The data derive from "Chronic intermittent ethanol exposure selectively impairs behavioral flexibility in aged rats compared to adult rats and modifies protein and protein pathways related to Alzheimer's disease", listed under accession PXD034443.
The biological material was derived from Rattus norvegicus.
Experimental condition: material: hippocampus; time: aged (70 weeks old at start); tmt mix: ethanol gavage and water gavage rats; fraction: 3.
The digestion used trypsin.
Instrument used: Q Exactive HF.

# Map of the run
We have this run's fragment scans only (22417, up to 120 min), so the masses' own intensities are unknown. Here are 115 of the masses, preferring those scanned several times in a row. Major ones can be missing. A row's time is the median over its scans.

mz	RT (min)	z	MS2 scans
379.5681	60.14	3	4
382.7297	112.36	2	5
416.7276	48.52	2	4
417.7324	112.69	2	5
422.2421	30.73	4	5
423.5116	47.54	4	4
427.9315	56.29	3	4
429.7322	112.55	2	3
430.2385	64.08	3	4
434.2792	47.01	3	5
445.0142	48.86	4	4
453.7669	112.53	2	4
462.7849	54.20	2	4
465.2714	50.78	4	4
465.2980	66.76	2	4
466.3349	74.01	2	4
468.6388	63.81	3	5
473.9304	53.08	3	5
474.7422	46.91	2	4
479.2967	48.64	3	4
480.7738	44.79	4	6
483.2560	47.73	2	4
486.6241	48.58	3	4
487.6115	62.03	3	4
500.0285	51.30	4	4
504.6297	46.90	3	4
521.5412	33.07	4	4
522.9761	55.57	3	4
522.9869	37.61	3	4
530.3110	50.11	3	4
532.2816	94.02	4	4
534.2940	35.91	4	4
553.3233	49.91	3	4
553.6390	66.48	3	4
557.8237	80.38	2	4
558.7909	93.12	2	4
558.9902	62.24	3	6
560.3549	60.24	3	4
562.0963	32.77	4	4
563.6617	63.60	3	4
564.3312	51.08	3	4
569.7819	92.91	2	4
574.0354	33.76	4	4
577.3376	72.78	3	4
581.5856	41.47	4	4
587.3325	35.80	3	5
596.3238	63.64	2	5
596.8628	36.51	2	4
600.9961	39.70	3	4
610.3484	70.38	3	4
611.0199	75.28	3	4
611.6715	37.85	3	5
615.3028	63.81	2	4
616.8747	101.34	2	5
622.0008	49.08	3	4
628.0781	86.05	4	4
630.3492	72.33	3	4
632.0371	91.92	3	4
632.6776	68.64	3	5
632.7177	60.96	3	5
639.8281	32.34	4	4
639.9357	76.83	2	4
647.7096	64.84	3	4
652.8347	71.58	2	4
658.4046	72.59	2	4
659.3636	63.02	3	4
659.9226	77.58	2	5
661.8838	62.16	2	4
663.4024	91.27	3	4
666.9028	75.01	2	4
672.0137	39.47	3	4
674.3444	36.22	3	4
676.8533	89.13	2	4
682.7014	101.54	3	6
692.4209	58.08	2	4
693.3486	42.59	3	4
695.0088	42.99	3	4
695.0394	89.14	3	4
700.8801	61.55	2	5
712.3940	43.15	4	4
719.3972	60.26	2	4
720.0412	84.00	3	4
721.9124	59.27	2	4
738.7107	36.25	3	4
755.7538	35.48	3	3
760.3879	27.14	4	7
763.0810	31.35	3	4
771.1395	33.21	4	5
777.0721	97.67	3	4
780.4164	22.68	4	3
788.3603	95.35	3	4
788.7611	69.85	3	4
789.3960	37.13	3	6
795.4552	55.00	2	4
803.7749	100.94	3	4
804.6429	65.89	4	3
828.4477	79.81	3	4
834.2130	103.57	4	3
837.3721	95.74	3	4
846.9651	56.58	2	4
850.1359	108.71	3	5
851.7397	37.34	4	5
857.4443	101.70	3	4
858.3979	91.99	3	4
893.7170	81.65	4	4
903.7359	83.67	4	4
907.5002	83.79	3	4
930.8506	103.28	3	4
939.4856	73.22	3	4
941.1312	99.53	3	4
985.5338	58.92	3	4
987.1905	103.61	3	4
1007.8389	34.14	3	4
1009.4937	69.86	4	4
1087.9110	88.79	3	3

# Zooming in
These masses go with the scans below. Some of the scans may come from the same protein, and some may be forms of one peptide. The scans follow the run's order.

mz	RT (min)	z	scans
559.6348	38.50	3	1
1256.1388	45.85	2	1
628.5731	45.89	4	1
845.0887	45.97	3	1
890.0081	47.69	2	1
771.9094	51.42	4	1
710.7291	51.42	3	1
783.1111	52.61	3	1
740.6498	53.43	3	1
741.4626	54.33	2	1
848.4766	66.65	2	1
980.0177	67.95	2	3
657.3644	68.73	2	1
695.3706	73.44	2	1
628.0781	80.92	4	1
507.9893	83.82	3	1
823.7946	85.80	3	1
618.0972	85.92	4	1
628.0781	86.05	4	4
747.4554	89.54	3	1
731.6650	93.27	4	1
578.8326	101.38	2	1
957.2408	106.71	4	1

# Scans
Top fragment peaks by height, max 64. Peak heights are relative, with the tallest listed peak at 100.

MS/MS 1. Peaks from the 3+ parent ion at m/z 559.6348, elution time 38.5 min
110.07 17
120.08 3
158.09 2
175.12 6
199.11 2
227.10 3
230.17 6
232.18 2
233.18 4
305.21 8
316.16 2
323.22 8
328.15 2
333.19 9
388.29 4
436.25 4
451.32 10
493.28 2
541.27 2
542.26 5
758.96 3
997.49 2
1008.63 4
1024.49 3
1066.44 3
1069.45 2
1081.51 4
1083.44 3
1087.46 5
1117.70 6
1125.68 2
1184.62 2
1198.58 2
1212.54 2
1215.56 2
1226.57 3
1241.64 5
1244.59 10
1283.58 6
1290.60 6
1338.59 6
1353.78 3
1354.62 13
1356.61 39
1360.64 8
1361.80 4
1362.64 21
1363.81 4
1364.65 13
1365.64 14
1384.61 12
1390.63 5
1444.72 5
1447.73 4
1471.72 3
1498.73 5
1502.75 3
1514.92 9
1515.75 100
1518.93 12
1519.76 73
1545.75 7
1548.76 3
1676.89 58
Annotation: nothing assigned
First choice: not identified

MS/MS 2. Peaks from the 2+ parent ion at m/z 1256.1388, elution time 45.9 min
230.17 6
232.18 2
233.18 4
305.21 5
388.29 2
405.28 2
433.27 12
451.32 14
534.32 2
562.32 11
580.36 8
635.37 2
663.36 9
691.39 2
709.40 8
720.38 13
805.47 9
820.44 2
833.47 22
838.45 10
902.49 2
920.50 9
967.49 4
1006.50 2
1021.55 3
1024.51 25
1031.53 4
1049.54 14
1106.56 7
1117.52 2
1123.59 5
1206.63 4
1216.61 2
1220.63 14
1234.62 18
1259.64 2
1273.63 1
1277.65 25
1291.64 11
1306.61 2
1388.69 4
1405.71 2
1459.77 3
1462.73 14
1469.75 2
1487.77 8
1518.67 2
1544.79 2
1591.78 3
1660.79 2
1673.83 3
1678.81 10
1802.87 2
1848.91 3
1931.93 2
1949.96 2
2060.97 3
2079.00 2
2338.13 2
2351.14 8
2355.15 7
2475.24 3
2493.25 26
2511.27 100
Annotation: 305.21 tag ion; 405.28 a1; 433.27 b1; 451.32 y1; 534.32 a2; 562.32 b2; 580.36 y2; 635.37 a3; 663.36 b3; 691.39 y3-H2O; 709.40 y3; 720.38 b4; 805.47 a5; 820.44 y4-H2O; 833.47 b5; 838.45 y4; 902.49 b6-H2O; 920.50 b6; 967.49 y5; 1006.50 y6-H2O; 1021.55 a7; 1024.51 y6; 1031.53 b7-H2O; 1049.54 b7; 1106.56 b8; 1123.59 y7; 1206.63 a9; 1216.61 b9-H2O; 1220.63 y8; 1234.62 b9; 1259.64 y9-H2O; 1273.63 b10-H2O; 1277.65 y9; 1291.64 b10; 1388.69 b11; 1405.71 y10; 1459.77 a12; 1462.73 y11; 1469.75 b12-H2O; 1487.77 b12; 1544.79 b13; 1591.78 y12; 1660.79 y13-H2O; 1673.83 b14; 1678.81 y13; 1802.87 b15; 1848.91 y15; 1931.93 b16; 1949.96 y16; 2060.97 b17; 2079.00 y17; 2511.27 precursor
First choice: (tmtpro)-QETGISEGQGPVGEEEEK(tmtpro)
Estimated probability: 0.99

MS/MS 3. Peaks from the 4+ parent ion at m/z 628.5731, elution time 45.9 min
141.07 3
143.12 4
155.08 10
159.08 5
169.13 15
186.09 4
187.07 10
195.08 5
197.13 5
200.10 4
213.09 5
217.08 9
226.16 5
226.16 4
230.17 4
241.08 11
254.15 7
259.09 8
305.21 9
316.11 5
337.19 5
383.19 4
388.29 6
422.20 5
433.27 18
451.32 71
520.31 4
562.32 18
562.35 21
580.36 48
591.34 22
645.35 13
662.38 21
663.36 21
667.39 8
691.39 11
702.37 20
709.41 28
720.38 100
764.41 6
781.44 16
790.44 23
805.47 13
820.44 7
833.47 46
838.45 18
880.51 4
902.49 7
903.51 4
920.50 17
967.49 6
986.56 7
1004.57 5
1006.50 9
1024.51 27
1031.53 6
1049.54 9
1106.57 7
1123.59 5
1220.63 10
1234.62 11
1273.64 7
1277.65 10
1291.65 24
Same neutral mass as scan 2, in a different charge state and at about the same time. Recurring here: that scan's y2, y3, y4, y5, y6, y7, y8 and y9.
Annotation: 141.07 internal TG-H2O; 155.08 internal GP; 159.08 internal TG; 169.13 internal PV-CO; 186.09 internal GQ; 187.07 internal EG; 197.13 internal PV; 217.08 internal SE; 226.16 y1²⁺; 241.08 internal EE-H2O; 254.15 internal GPV; 259.09 internal EE; 305.21 tag ion; 316.11 internal GEE; 383.19 internal PVGE; 433.27 b1; 451.32 y1; 562.32 b2; 562.35 y2-H2O; 580.36 y2; 645.35 b3-H2O; 663.36 b3; 691.39 y3-H2O; 702.37 b4-H2O; 709.41 y3; 720.38 b4; 805.47 a5; 820.44 y4-H2O; 833.47 b5; 838.45 y4; 902.49 b6-H2O; 920.50 b6; 967.49 y5; 1006.50 y6-H2O; 1024.51 y6; 1031.53 b7-H2O; 1049.54 b7; 1106.57 b8; 1123.59 y7; 1220.63 y8; 1234.62 b9; 1273.64 b10-H2O; 1277.65 y9; 1291.65 b10
First choice: (tmtpro)-QETGISEGQGPVGEEEEK(tmtpro)
Estimated probability: 0.99

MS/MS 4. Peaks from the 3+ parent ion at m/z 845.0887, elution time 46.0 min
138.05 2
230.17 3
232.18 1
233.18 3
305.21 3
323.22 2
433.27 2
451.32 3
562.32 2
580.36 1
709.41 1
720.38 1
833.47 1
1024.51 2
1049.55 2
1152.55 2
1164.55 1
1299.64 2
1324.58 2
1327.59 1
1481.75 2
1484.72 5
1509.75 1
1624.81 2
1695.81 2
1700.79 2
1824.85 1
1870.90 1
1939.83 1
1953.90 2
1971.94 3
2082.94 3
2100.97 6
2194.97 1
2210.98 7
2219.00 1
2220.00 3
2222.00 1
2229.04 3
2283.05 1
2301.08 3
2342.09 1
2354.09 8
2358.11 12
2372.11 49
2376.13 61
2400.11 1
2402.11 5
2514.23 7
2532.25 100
Annotation: nothing assigned
First choice: unknown

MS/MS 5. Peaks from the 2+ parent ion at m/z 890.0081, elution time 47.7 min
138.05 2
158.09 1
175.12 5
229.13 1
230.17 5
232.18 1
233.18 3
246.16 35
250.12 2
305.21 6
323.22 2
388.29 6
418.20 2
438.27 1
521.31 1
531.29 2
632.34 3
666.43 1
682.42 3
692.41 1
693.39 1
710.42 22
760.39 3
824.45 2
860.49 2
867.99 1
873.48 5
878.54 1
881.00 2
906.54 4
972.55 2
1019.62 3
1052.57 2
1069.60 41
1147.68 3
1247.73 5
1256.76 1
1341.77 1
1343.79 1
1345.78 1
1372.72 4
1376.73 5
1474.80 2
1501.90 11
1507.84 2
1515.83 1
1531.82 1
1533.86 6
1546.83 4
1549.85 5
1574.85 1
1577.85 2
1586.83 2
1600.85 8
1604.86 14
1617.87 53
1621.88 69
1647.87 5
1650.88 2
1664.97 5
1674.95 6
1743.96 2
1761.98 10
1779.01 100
Annotation: 158.09 y1-NH3; 175.12 y1; 229.13 y2-NH3; 246.16 y2; 250.12 a2; 305.21 tag ion; 418.20 y4; 438.27 internal PVLQ; 531.29 y5; 632.34 y6; 682.42 a3; 692.41 b3-H2O; 693.39 b3-NH3; 710.42 b3; 760.39 y7; 873.48 y8; 878.54 a5; 881.00 precursor-H2O²⁺; 906.54 b5; 972.55 y9; 1019.62 b6; 1052.57 y10-NH3; 1069.60 y10; 1147.68 b7; 1343.79 b9-H2O; 1501.90 y11; 1533.86 b11; 1664.97 y12; 1779.01 precursor
First choice: NYK(tmtpro)PVLQTIGDAR
Estimated probability: 0.99

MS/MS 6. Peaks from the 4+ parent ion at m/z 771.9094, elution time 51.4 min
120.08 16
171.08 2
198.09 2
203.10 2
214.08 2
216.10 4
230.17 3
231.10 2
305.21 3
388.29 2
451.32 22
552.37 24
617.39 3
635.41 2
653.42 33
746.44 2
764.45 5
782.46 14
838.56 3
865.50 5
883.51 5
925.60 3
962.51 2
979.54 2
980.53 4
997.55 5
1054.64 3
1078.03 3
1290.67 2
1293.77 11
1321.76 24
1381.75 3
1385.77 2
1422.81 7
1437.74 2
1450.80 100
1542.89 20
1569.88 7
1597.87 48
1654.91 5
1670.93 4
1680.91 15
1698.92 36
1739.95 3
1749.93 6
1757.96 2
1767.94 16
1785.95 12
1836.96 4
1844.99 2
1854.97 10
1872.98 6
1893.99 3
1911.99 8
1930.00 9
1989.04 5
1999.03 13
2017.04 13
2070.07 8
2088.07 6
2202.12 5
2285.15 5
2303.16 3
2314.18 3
Annotation: 120.08 immonium F; 198.09 internal NT-H2O; 203.10 internal TT; 216.10 internal NT; 231.10 internal TE; 305.21 tag ion; 451.32 y1; 552.37 y2; 635.41 y3-H2O; 653.42 y3; 764.45 y4-H2O; 782.46 y4; 838.56 b2; 865.50 y5-H2O; 883.51 y5; 925.60 b3; 979.54 y6-H2O; 980.53 y6-NH3; 997.55 y6; 1054.64 b4; 1293.77 a7; 1321.76 b7; 1422.81 a8; 1450.80 b8; 1569.88 a9; 1597.87 b9; 1670.93 a10; 1680.91 b10-H2O; 1698.92 b10; 1757.96 a11; 1767.94 b11-H2O; 1785.95 b11; 1844.99 a12; 1854.97 b12-H2O; 1872.98 b12; 1911.99 b13-H2O; 1930.00 b13; 1989.04 a14; 1999.03 b14-H2O; 2017.04 b14; 2070.07 b15-H2O; 2088.07 b15; 2202.12 b16; 2285.15 b17-H2O; 2303.16 b17
First choice: (tmtpro)-TK(tmtpro)SEN(-nh3)GLEFTSSGSANTETTK(tmtpro)
Estimated probability: 0.70
Next best: something unlisted (0.30)

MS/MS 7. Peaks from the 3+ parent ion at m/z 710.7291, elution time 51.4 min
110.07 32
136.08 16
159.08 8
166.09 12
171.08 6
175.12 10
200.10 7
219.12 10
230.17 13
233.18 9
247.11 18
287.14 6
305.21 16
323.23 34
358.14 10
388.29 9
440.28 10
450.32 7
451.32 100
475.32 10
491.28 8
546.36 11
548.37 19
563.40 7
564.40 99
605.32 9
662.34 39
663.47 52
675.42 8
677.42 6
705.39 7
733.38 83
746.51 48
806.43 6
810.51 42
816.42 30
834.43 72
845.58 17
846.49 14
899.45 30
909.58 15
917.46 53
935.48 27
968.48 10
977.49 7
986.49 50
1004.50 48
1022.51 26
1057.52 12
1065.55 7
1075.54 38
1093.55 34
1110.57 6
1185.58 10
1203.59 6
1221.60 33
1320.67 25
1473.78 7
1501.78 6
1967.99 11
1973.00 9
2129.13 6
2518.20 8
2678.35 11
Annotation: 159.08 internal SA; 200.10 internal AQ; 219.12 internal VM(ox)-CO; 247.11 internal VM(ox); 287.14 internal SAQ; 305.21 tag ion; 451.32 y1; 491.28 b2; 564.40 y2; 605.32 b4; 662.34 b5; 663.47 y3; 705.39 a6; 733.38 b6; 746.51 y4-CH4SO; 806.43 a7; 810.51 y4; 816.42 b7-H2O; 834.43 b7; 845.58 y5-CH4SO; 909.58 y5; 917.46 b8-H2O; 935.48 b8; 1004.50 b9-H2O; 1022.51 b9; 1065.55 a10; 1075.54 b10-H2O; 1093.55 b10; 1203.59 b11-H2O; 1221.60 b11; 1320.67 b12
First choice: (tmtpro)-GEGGGATTSAQVM(ox)VIK(tmtpro)
Estimated probability: 0.99

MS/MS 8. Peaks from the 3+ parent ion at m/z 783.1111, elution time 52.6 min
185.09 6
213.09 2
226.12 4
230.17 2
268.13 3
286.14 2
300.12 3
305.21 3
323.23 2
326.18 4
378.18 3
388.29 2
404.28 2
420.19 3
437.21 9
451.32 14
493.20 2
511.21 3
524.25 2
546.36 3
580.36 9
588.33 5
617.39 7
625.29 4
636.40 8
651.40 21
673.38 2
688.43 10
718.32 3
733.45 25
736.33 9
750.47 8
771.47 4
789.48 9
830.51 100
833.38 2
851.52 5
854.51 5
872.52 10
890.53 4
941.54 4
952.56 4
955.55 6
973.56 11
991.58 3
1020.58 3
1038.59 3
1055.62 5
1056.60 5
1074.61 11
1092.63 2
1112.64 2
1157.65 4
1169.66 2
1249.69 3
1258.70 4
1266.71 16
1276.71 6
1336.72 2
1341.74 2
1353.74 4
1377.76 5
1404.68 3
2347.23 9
Annotation: 305.21 tag ion; 404.28 b1; 451.32 y1; 546.36 b3; 580.36 y2; 617.39 b4; 651.40 y3; 688.43 b5; 750.47 y4; 771.47 b6-H2O; 789.48 b6; 851.52 y5; 872.52 b7-H2O; 890.53 b7; 952.56 y6; 973.56 b8-H2O; 991.58 b8; 1074.61 b9-H2O; 1092.63 b9; 1276.71 b11-H2O; 1377.76 b12-H2O
First choice: (tmtpro)-VAAAATTTTTTTTTVAEK(tmtpro)
Estimated probability: 0.99

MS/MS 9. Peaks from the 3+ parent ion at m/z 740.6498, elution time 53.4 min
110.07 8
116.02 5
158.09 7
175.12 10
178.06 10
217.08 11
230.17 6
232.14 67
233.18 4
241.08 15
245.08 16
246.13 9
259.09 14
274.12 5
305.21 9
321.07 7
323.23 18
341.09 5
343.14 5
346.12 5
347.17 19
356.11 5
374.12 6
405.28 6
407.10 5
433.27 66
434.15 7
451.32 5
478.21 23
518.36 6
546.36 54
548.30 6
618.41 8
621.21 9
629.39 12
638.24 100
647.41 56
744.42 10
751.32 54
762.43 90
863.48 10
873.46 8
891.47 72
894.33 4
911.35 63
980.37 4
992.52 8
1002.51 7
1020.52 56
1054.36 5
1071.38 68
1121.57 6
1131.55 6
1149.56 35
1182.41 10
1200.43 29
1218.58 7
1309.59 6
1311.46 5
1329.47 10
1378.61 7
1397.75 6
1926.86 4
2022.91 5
Annotation: 158.09 y1-NH3; 175.12 y1; 217.08 internal TD; 232.14 y2; 241.08 internal EE-H2O; 245.08 internal DE; 246.13 internal C(cam)I-CO; 259.09 internal EE; 274.12 internal C(cam)I; 305.21 tag ion; 321.07 internal C(cam)C(cam); 346.12 internal TDE; 347.17 y3; 356.11 internal DEE-H2O; 374.12 internal DEE; 405.28 a1; 407.10 internal C(cam)MD; 433.27 b1; 434.15 internal C(cam)C(cam)I; 478.21 y4; 518.36 a2; 546.36 b2; 621.21 y5-NH3; 629.39 b3-H2O; 638.24 y5; 647.41 b3; 744.42 b4-H2O; 751.32 y6; 762.43 b4; 863.48 a5; 873.46 b5-H2O; 891.47 b5; 911.35 y7; 992.52 a6; 1002.51 b6-H2O; 1020.52 b6; 1054.36 y8-NH3; 1071.38 y8; 1121.57 a7; 1131.55 b7-H2O; 1149.56 b7; 1182.41 y9-H2O; 1200.43 y9; 1309.59 b8; 1311.46 y10-H2O; 1329.47 y10
First choice: (tmtpro)-QLTDEEEC(cam)C(cam)IC(cam)MDGR
Estimated probability: 0.99

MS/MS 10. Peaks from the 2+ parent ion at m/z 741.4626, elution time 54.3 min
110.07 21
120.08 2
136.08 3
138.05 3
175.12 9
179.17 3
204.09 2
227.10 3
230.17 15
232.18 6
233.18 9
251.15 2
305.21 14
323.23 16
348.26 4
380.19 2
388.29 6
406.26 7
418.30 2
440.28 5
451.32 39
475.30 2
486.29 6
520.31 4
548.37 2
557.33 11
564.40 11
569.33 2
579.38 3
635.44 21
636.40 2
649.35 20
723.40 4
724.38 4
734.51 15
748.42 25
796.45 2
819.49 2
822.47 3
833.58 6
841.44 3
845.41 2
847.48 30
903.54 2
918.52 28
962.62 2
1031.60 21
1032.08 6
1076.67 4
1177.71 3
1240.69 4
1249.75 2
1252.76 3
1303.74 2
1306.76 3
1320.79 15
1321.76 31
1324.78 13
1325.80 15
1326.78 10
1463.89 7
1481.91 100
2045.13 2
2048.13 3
Annotation: 305.21 tag ion; 406.26 b1; 451.32 y1; 520.31 b2; 564.40 y2; 635.44 y3; 649.35 b3; 734.51 y4; 748.42 b4; 819.49 a5; 833.58 y5; 847.48 b5; 918.52 b6; 962.62 y6; 1031.60 b7; 1076.67 y7; 1481.91 precursor
First choice: (tmtpro)-TNEVVAIK(tmtpro)
Estimated probability: 0.99

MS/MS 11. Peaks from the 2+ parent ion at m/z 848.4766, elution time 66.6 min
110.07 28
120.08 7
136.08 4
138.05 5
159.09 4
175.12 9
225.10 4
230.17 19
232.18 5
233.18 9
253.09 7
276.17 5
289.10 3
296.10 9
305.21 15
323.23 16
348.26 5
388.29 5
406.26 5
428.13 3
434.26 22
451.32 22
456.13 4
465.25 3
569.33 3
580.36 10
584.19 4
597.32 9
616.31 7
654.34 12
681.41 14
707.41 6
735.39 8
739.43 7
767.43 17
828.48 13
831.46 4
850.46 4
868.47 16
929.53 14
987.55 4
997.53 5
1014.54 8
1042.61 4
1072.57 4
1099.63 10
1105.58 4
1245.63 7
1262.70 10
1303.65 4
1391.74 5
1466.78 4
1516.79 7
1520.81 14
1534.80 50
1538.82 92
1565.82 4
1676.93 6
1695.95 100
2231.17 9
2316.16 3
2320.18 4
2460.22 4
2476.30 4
Annotation: 120.08 immonium F; 136.08 immonium Y; 305.21 tag ion; 406.26 a1; 434.26 b1; 451.32 y1; 569.33 a2; 580.36 y2; 597.32 b2; 654.34 b3; 681.41 y3; 739.43 a4; 767.43 b4; 828.48 y4; 850.46 b5-H2O; 868.47 b5; 929.53 y5; 997.53 b6-H2O; 1042.61 y6; 1099.63 y7; 1245.63 b8; 1262.70 y8; 1695.95 precursor
First choice: (tmtpro)-EYGLTFTEK(tmtpro)
Estimated probability: 0.99

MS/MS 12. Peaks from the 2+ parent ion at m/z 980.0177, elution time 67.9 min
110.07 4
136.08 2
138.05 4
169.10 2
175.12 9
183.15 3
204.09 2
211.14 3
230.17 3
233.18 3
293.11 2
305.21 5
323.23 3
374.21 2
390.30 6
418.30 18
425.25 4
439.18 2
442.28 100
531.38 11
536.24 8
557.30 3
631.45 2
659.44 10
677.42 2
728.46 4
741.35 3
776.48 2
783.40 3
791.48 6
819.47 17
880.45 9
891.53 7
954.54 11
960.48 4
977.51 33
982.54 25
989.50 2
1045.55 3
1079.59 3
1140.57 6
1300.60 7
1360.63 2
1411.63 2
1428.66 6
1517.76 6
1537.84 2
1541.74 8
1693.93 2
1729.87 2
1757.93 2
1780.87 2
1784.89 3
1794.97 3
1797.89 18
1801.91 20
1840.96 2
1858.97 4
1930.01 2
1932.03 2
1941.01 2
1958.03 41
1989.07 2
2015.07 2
Annotation: 136.08 immonium Y; 169.10 internal PA; 175.12 y1; 305.21 tag ion; 390.30 a1; 418.30 b1; 425.25 y4-NH3; 439.18 internal PPED; 442.28 y4; 531.38 b2; 536.24 internal PPPED; 557.30 y5; 631.45 a3; 659.44 b3; 783.40 y7; 791.48 a4; 819.47 b4; 880.45 y8; 954.54 a5; 960.48 y9-NH3; 977.51 y9; 982.54 b5; 1079.59 b6; 1140.57 y10; 1300.60 y11; 1411.63 y12-NH3; 1428.66 y12; 1517.76 b10; 1541.74 y13
First choice: (tmtpro)-LLQC(cam)YPPPEDPAVR
Estimated probability: 0.99

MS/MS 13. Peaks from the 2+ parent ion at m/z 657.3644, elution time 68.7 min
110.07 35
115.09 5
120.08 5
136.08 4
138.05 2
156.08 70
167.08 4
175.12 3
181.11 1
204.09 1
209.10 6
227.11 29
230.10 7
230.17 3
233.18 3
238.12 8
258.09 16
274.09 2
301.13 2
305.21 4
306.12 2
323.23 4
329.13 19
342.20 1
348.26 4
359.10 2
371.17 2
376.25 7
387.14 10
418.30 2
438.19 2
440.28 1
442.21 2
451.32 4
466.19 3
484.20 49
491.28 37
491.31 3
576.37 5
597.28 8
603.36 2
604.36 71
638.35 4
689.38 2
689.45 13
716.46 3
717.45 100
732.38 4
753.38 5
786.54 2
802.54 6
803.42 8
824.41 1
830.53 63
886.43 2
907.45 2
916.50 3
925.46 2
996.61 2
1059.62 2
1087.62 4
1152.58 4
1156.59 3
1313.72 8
Annotation: 110.07 immonium H; 156.08 y1; 209.10 y2-H2O; 227.11 y2; 230.10 internal PC(cam)-CO; 258.09 internal PC(cam); 305.21 tag ion; 329.13 internal PC(cam)A; 342.20 internal DLI; 348.26 a1; 371.17 internal LPC(cam); 376.25 b1; 387.14 y3; 442.21 internal LPC(cam)A; 466.19 y4-H2O; 484.20 y4; 491.28 b2; 576.37 a3; 597.28 y5; 604.36 b3; 689.45 a4; 717.45 b4; 802.54 a5; 830.53 b5; 1059.62 a7; 1087.62 b7; 1313.72 precursor
First choice: (tmtpro)-ADLILPC(cam)AH
Estimated probability: 0.99

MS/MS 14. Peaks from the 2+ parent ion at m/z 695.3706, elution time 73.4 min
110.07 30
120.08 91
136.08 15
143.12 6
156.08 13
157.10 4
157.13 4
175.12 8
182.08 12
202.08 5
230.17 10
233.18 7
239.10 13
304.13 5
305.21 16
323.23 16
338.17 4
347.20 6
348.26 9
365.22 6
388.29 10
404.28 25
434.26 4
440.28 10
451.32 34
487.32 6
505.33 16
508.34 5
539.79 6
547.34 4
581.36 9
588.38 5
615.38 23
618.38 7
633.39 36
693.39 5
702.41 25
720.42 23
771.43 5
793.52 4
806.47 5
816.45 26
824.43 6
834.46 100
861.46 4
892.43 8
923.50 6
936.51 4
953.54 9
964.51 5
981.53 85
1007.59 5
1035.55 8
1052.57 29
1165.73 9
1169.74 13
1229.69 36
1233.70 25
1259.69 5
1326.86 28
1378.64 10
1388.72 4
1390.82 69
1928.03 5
Annotation: 120.08 immonium F; 136.08 immonium Y; 157.10 internal VG; 182.08 y1; 202.08 internal SN; 239.10 y2; 305.21 tag ion; 338.17 y3; 404.28 b1; 487.32 b2-H2O; 505.33 b2; 615.38 b3-H2O; 633.39 b3; 702.41 b4-H2O; 720.42 b4; 806.47 a5; 816.45 b5-H2O; 834.46 b5; 953.54 a6; 964.51 b6-NH3; 981.53 b6; 1035.55 b7-NH3; 1052.57 b7
First choice: (tmtpro)-VTQSNFAVGY
Estimated probability: 0.99

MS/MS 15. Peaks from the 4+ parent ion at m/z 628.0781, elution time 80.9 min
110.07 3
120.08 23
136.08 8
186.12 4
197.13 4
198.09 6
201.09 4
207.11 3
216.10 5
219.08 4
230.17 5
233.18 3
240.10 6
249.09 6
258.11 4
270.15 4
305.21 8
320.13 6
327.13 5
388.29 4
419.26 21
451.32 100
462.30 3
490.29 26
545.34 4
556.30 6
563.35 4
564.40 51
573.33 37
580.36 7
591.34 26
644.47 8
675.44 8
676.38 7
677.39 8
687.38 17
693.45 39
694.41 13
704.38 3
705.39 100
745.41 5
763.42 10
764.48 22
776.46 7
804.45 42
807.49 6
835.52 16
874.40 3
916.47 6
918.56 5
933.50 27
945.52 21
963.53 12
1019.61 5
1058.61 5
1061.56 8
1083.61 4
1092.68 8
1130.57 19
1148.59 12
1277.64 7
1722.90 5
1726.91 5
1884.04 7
Annotation: 120.08 immonium F; 198.09 internal TN-H2O; 201.09 internal AE; 216.10 internal TN; 219.08 internal M(ox)A; 240.10 internal EQ-H2O; 249.09 internal TM(ox); 258.11 internal EQ; 305.21 tag ion; 320.13 internal TM(ox)A; 419.26 b1; 451.32 y1; 462.30 a2; 490.29 b2; 563.35 a3; 564.40 y2; 573.33 b3-H2O; 591.34 b3; 675.44 y3-H2O; 677.39 a4; 687.38 b4-H2O; 693.45 y3; 705.39 b4; 764.48 y4; 776.46 a5; 804.45 b5; 835.52 y5; 916.47 b6-NH3; 918.56 y6-CH4SO; 933.50 b6; 1019.61 y7-CH4SO; 1061.56 b7; 1083.61 y7; 1130.57 b8-H2O; 1148.59 b8; 1277.64 b9-H2O
First choice: (tmtpro)-NATNVEQSFMTM(ox)AAEIK(tmtpro)
Estimated probability: 0.90
Next best: (tmtpro)-NATNVEQSFM(ox)TMAAEIK(tmtpro) (0.10)

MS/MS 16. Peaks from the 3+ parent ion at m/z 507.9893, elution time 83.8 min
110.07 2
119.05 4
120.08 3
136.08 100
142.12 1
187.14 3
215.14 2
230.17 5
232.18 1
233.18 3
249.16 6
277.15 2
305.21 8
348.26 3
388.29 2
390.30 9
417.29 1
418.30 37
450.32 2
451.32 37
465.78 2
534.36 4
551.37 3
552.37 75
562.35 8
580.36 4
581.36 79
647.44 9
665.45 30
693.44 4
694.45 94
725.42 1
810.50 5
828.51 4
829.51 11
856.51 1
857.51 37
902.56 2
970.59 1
Annotation: 136.08 immonium Y; 187.14 internal LT-CO; 215.14 internal LT; 249.16 internal YL-CO; 277.15 internal YL; 305.21 tag ion; 390.30 a1; 418.30 b1; 451.32 y1; 534.36 y2-H2O; 552.37 y2; 581.36 b2; 647.44 y3-H2O; 665.45 y3; 694.45 b3; 810.50 y4-H2O; 828.51 y4; 829.51 a4; 857.51 b4; 970.59 b5
First choice: (tmtpro)-IYLYLTK(tmtpro)
Estimated probability: 0.99

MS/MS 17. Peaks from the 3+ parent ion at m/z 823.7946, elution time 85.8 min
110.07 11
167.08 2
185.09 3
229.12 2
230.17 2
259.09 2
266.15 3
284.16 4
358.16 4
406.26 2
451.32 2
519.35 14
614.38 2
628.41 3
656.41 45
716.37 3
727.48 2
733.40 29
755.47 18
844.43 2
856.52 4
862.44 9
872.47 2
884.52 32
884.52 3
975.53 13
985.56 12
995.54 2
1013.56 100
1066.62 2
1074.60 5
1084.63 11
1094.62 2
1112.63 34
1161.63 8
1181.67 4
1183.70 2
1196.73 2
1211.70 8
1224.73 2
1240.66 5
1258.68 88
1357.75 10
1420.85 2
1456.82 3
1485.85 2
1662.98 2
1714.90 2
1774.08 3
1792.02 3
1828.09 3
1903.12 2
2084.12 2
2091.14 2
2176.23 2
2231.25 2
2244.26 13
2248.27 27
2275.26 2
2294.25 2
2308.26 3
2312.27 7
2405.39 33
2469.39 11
Annotation: 110.07 immonium H; 167.08 internal PS-H2O; 185.09 internal PS; 229.12 internal VE; 259.09 internal EE; 266.15 internal VPS-H2O; 284.16 internal VPS; 358.16 internal VEE; 406.26 b1; 519.35 b2; 628.41 a3; 656.41 b3; 716.37 y7-NH3; 727.48 a4; 733.40 y7; 755.47 b4; 844.43 y8-H2O; 856.52 a5; 862.44 y8; 884.52 b5; 975.53 y9; 985.56 a6; 995.54 b6-H2O; 1013.56 b6; 1074.60 y10; 1084.63 a7; 1094.62 b7-H2O; 1112.63 b7; 1161.63 y11; 1183.70 a8; 1211.70 b8; 1240.66 y12-H2O; 1258.68 y12; 1357.75 y13; 1456.82 y14; 1714.90 y16
First choice: (tmtpro)-TLHVEEVVPSVIEPSFGLGR
Estimated probability: 0.99

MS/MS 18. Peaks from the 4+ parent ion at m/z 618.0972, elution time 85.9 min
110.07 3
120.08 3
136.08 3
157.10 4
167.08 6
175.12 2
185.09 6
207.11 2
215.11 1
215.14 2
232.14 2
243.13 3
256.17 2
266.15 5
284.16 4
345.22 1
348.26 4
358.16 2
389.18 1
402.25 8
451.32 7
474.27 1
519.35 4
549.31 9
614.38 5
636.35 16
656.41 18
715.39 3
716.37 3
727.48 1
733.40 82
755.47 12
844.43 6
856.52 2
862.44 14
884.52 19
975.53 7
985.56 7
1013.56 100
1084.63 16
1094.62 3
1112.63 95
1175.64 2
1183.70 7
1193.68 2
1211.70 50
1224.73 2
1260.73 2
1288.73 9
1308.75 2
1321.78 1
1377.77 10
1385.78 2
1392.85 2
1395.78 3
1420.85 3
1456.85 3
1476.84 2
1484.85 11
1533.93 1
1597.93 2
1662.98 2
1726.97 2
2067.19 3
The same neutral mass as scan 17, in a different charge state and at about the same time. Recurring here: scan 17's b4, b5, b6, b7, b8, y7, y8 and y9.
Annotation: 110.07 immonium H; 120.08 immonium F; 157.10 internal PS-CO; 167.08 internal PS-H2O; 175.12 y1; 185.09 internal PS; 215.11 y2-NH3; 215.14 internal IE-CO; 232.14 y2; 243.13 internal IE; 266.15 internal VPS-H2O; 284.16 internal VPS; 345.22 y3; 358.16 internal VEE; 389.18 internal PSFG; 402.25 y4; 519.35 b2; 549.31 y5; 636.35 y6; 656.41 b3; 715.39 y7-H2O; 716.37 y7-NH3; 727.48 a4; 733.40 y7; 755.47 b4; 844.43 y8-H2O; 856.52 a5; 862.44 y8; 884.52 b5; 975.53 y9; 985.56 a6; 1013.56 b6; 1084.63 a7; 1094.62 b7-H2O; 1112.63 b7; 1183.70 a8; 1193.68 b8-H2O; 1211.70 b8; 1308.75 b9; 1377.77 b10-H2O; 1395.78 b10; 1476.84 b11-H2O
First choice: (tmtpro)-TLHVEEVVPSVIEPSFGLGR
Estimated probability: 0.99

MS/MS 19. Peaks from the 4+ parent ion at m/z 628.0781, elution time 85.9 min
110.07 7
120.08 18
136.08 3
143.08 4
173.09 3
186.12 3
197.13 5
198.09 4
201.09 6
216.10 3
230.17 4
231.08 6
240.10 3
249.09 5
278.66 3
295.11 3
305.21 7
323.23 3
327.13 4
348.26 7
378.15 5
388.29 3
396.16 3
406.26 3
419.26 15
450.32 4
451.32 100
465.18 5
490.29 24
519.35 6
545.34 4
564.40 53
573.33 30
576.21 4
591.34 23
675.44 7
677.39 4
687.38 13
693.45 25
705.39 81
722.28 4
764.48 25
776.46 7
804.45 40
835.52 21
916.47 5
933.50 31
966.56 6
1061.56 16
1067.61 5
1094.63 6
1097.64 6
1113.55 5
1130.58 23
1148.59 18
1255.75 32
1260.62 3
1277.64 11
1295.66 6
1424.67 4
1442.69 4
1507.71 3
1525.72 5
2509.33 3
The same precursor as scan 15, but 5 min later. A modification may sit on another residue here, which would move the fragments between the two sites. Recurring here: that scan's b6, b7, b8, y1, y2, y3, y4 and y5.
Annotation: 120.08 immonium F; 143.08 internal AA; 173.09 internal AT; 198.09 internal TN-H2O; 201.09 internal AE; 216.10 internal TN; 231.08 internal M(ox)T-H2O; 249.09 internal M(ox)T; 295.11 internal FM(ox); 305.21 tag ion; 378.15 internal FM(ox)T-H2O; 396.16 internal FM(ox)T; 419.26 b1; 451.32 y1; 490.29 b2; 564.40 y2; 573.33 b3-H2O; 591.34 b3; 675.44 y3-H2O; 677.39 a4; 687.38 b4-H2O; 693.45 y3; 705.39 b4; 764.48 y4; 776.46 a5; 804.45 b5; 835.52 y5; 916.47 b6-NH3; 933.50 b6; 966.56 y6; 1061.56 b7; 1067.61 y7; 1130.58 b8-H2O; 1148.59 b8; 1277.64 b9-H2O; 1295.66 b9; 1424.67 b10-H2O; 1442.69 b10; 1525.72 b11-H2O
First choice: (tmtpro)-NATNVEQSFM(ox)TMAAEIK(tmtpro)
Estimated probability: 0.99

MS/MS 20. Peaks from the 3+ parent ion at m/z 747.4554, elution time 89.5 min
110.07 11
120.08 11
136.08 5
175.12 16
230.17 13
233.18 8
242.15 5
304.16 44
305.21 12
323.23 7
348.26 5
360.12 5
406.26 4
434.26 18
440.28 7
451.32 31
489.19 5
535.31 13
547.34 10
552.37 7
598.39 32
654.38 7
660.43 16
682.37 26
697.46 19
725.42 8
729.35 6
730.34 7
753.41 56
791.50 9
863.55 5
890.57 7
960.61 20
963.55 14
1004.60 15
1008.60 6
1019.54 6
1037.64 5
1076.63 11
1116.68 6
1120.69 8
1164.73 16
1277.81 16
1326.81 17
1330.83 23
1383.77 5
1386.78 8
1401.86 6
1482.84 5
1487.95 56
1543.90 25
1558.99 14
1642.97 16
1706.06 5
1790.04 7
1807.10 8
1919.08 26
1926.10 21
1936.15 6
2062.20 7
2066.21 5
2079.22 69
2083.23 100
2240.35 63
Annotation: nothing assigned
First choice: not identified

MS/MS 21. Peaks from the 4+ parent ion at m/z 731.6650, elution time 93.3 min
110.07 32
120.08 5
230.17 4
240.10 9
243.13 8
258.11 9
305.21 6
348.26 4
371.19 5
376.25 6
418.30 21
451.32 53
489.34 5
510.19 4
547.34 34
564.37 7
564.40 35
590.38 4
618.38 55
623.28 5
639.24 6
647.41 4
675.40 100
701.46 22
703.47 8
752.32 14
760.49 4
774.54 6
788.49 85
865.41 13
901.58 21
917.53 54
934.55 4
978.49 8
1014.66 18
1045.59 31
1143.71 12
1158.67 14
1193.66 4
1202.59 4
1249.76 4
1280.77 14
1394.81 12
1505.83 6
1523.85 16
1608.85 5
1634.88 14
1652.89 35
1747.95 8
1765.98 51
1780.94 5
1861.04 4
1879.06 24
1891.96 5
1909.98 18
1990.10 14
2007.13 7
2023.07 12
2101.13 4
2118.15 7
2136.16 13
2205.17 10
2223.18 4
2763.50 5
Annotation: 110.07 immonium H; 240.10 internal EQ-H2O; 243.13 internal LE; 258.11 internal EQ; 305.21 tag ion; 371.19 internal EQL; 418.30 b1; 451.32 y1; 510.19 internal EENH; 547.34 b2; 564.40 y2; 647.41 a3; 675.40 b3; 701.46 y3; 760.49 a4; 788.49 b4; 901.58 y5; 917.53 b5; 1014.66 y6; 1045.59 b6; 1143.71 y7; 1158.67 b7; 1280.77 y8; 1394.81 y9; 1505.83 y10-H2O; 1523.85 y10; 1634.88 y11-H2O; 1652.89 y11; 1747.95 y12-H2O; 1765.98 y12; 1780.94 b12; 1861.04 y13-H2O; 1879.06 y13; 1891.96 b13-H2O; 1909.98 b13; 1990.10 y14-NH3; 2007.13 y14; 2023.07 b14; 2118.15 b15-H2O; 2136.16 b15; 2205.17 b16-H2O; 2223.18 b16
First choice: (tmtpro)-IEQLEQLLEENHEIISHIK(tmtpro)
Estimated probability: 0.99

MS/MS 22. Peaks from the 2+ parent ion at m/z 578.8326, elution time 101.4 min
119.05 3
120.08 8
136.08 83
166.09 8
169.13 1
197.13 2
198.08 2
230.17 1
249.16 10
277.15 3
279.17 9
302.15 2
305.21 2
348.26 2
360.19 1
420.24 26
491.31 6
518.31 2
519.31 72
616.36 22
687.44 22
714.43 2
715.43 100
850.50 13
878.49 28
Annotation: 120.08 immonium F; 136.08 immonium Y; 166.09 y1; 169.13 internal VP-CO; 197.13 internal VP; 249.16 internal YL-CO; 277.15 internal YL; 279.17 y2; 305.21 tag ion; 360.19 internal PVY; 420.24 b1; 491.31 a2; 519.31 b2; 616.36 b3; 687.44 a4; 715.43 b4; 850.50 a5; 878.49 b5
First choice: (tmtpro)-DVPVYLF
Estimated probability: 0.99

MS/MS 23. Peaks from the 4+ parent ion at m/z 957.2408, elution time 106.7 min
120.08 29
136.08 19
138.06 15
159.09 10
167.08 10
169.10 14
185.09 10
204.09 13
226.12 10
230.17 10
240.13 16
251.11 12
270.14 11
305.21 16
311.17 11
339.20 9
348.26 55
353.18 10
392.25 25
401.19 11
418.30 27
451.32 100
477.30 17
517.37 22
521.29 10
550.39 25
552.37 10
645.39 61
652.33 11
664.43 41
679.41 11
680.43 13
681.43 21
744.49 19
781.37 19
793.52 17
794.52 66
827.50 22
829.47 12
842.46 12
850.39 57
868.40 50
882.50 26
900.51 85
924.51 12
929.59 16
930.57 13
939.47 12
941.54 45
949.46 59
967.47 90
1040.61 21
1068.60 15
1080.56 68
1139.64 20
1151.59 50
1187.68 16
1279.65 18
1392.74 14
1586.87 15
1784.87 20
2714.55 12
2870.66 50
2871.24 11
Annotation: 120.08 immonium F; 136.08 immonium Y; 305.21 tag ion; 392.25 b1; 451.32 y1; 521.29 b2; 550.39 y2; 652.33 b3; 664.43 y3; 781.37 b4; 827.50 y4; 850.39 b5-H2O; 868.40 b5; 924.51 y5-NH3; 941.54 y5; 949.46 b6-H2O; 967.47 b6; 1040.61 y6; 1080.56 b7; 1151.59 b8; 1187.68 y7; 1279.65 b9; 1392.74 b10; 1784.87 b13
First choice: (tmtpro)-SEMESVLAQLDNYGQQELADLFVNYNVK(tmtpro)
Estimated probability: 0.99

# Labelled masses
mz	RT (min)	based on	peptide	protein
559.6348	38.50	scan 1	unassigned	-
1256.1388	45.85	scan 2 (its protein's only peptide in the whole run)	(tmtpro)-QETGISEGQGPVGEEEEK(tmtpro)	Denr (rests on one peptide)
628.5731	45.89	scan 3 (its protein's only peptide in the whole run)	(tmtpro)-QETGISEGQGPVGEEEEK(tmtpro)	Denr (rests on one peptide)
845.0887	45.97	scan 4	unassigned	-
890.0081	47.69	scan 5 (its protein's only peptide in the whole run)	NYK(tmtpro)PVLQTIGDAR	Nceh1 (rests on one peptide)
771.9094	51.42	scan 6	(tmtpro)-TK(tmtpro)SEN(-nh3)GLEFTSSGSANTETTK(tmtpro) (uncertain)	Vdac1, if the peptide is right
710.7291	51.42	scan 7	(tmtpro)-GEGGGATTSAQVM(ox)VIK(tmtpro)	Mecp2
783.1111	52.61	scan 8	(tmtpro)-VAAAATTTTTTTTTVAEK(tmtpro)	Mecp2
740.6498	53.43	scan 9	(tmtpro)-QLTDEEEC(cam)C(cam)IC(cam)MDGR	Rnf141
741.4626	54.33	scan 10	(tmtpro)-TNEVVAIK(tmtpro)	Taok1 (or a close relative)
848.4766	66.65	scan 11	(tmtpro)-EYGLTFTEK(tmtpro)	Vdac1 (or a close relative)
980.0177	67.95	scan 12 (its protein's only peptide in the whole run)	(tmtpro)-LLQC(cam)YPPPEDPAVR	Ap2a2 (rests on one peptide)
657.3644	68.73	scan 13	(tmtpro)-ADLILPC(cam)AH	Rnf141
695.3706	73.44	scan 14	(tmtpro)-VTQSNFAVGY	Vdac1
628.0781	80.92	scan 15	(tmtpro)-NATNVEQSFMTM(ox)AAEIK(tmtpro) (site uncertain)	Rab1A
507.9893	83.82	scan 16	(tmtpro)-IYLYLTK(tmtpro)	Gars1
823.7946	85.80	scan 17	(tmtpro)-TLHVEEVVPSVIEPSFGLGR	Gars1
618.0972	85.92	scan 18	(tmtpro)-TLHVEEVVPSVIEPSFGLGR	Gars1
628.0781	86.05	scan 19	(tmtpro)-NATNVEQSFM(ox)TMAAEIK(tmtpro)	Rab1A
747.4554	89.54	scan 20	unassigned	-
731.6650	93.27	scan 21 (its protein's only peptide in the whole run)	(tmtpro)-IEQLEQLLEENHEIISHIK(tmtpro)	Man2a2 (rests on one peptide)
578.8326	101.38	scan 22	(tmtpro)-DVPVYLF	Pgm2l1
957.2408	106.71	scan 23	(tmtpro)-SEMESVLAQLDNYGQQELADLFVNYNVK(tmtpro)	Gars1

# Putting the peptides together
- Scans 7 and 8: 2 peptides of Methyl-CpG-binding protein 2 (Mecp2, Q00566). These scans cover residues 234-249 and 438-455 of its 492 residues.
- Scans 9 and 13: 2 peptides of RING finger protein 141 (Rnf141, Q6IV57). These scans cover residues 148-171 of its 230 residues.
- Scans 11 and 14: 2 peptides of Non-selective voltage-gated ion channel VDAC1 (Vdac1, Q9Z2L0). These scans cover residues 66-74 and 164-173 of its 283 residues. 1 of the peptides could also come from a close relative. Scan 6 may belong here too.
- Scans 16, 17, 18 and 23: 3 peptides of Glycine--tRNA ligase (Gars1, Q5I0G4). These scans cover residues 226-253, 402-408 and 553-572 of its 728 residues.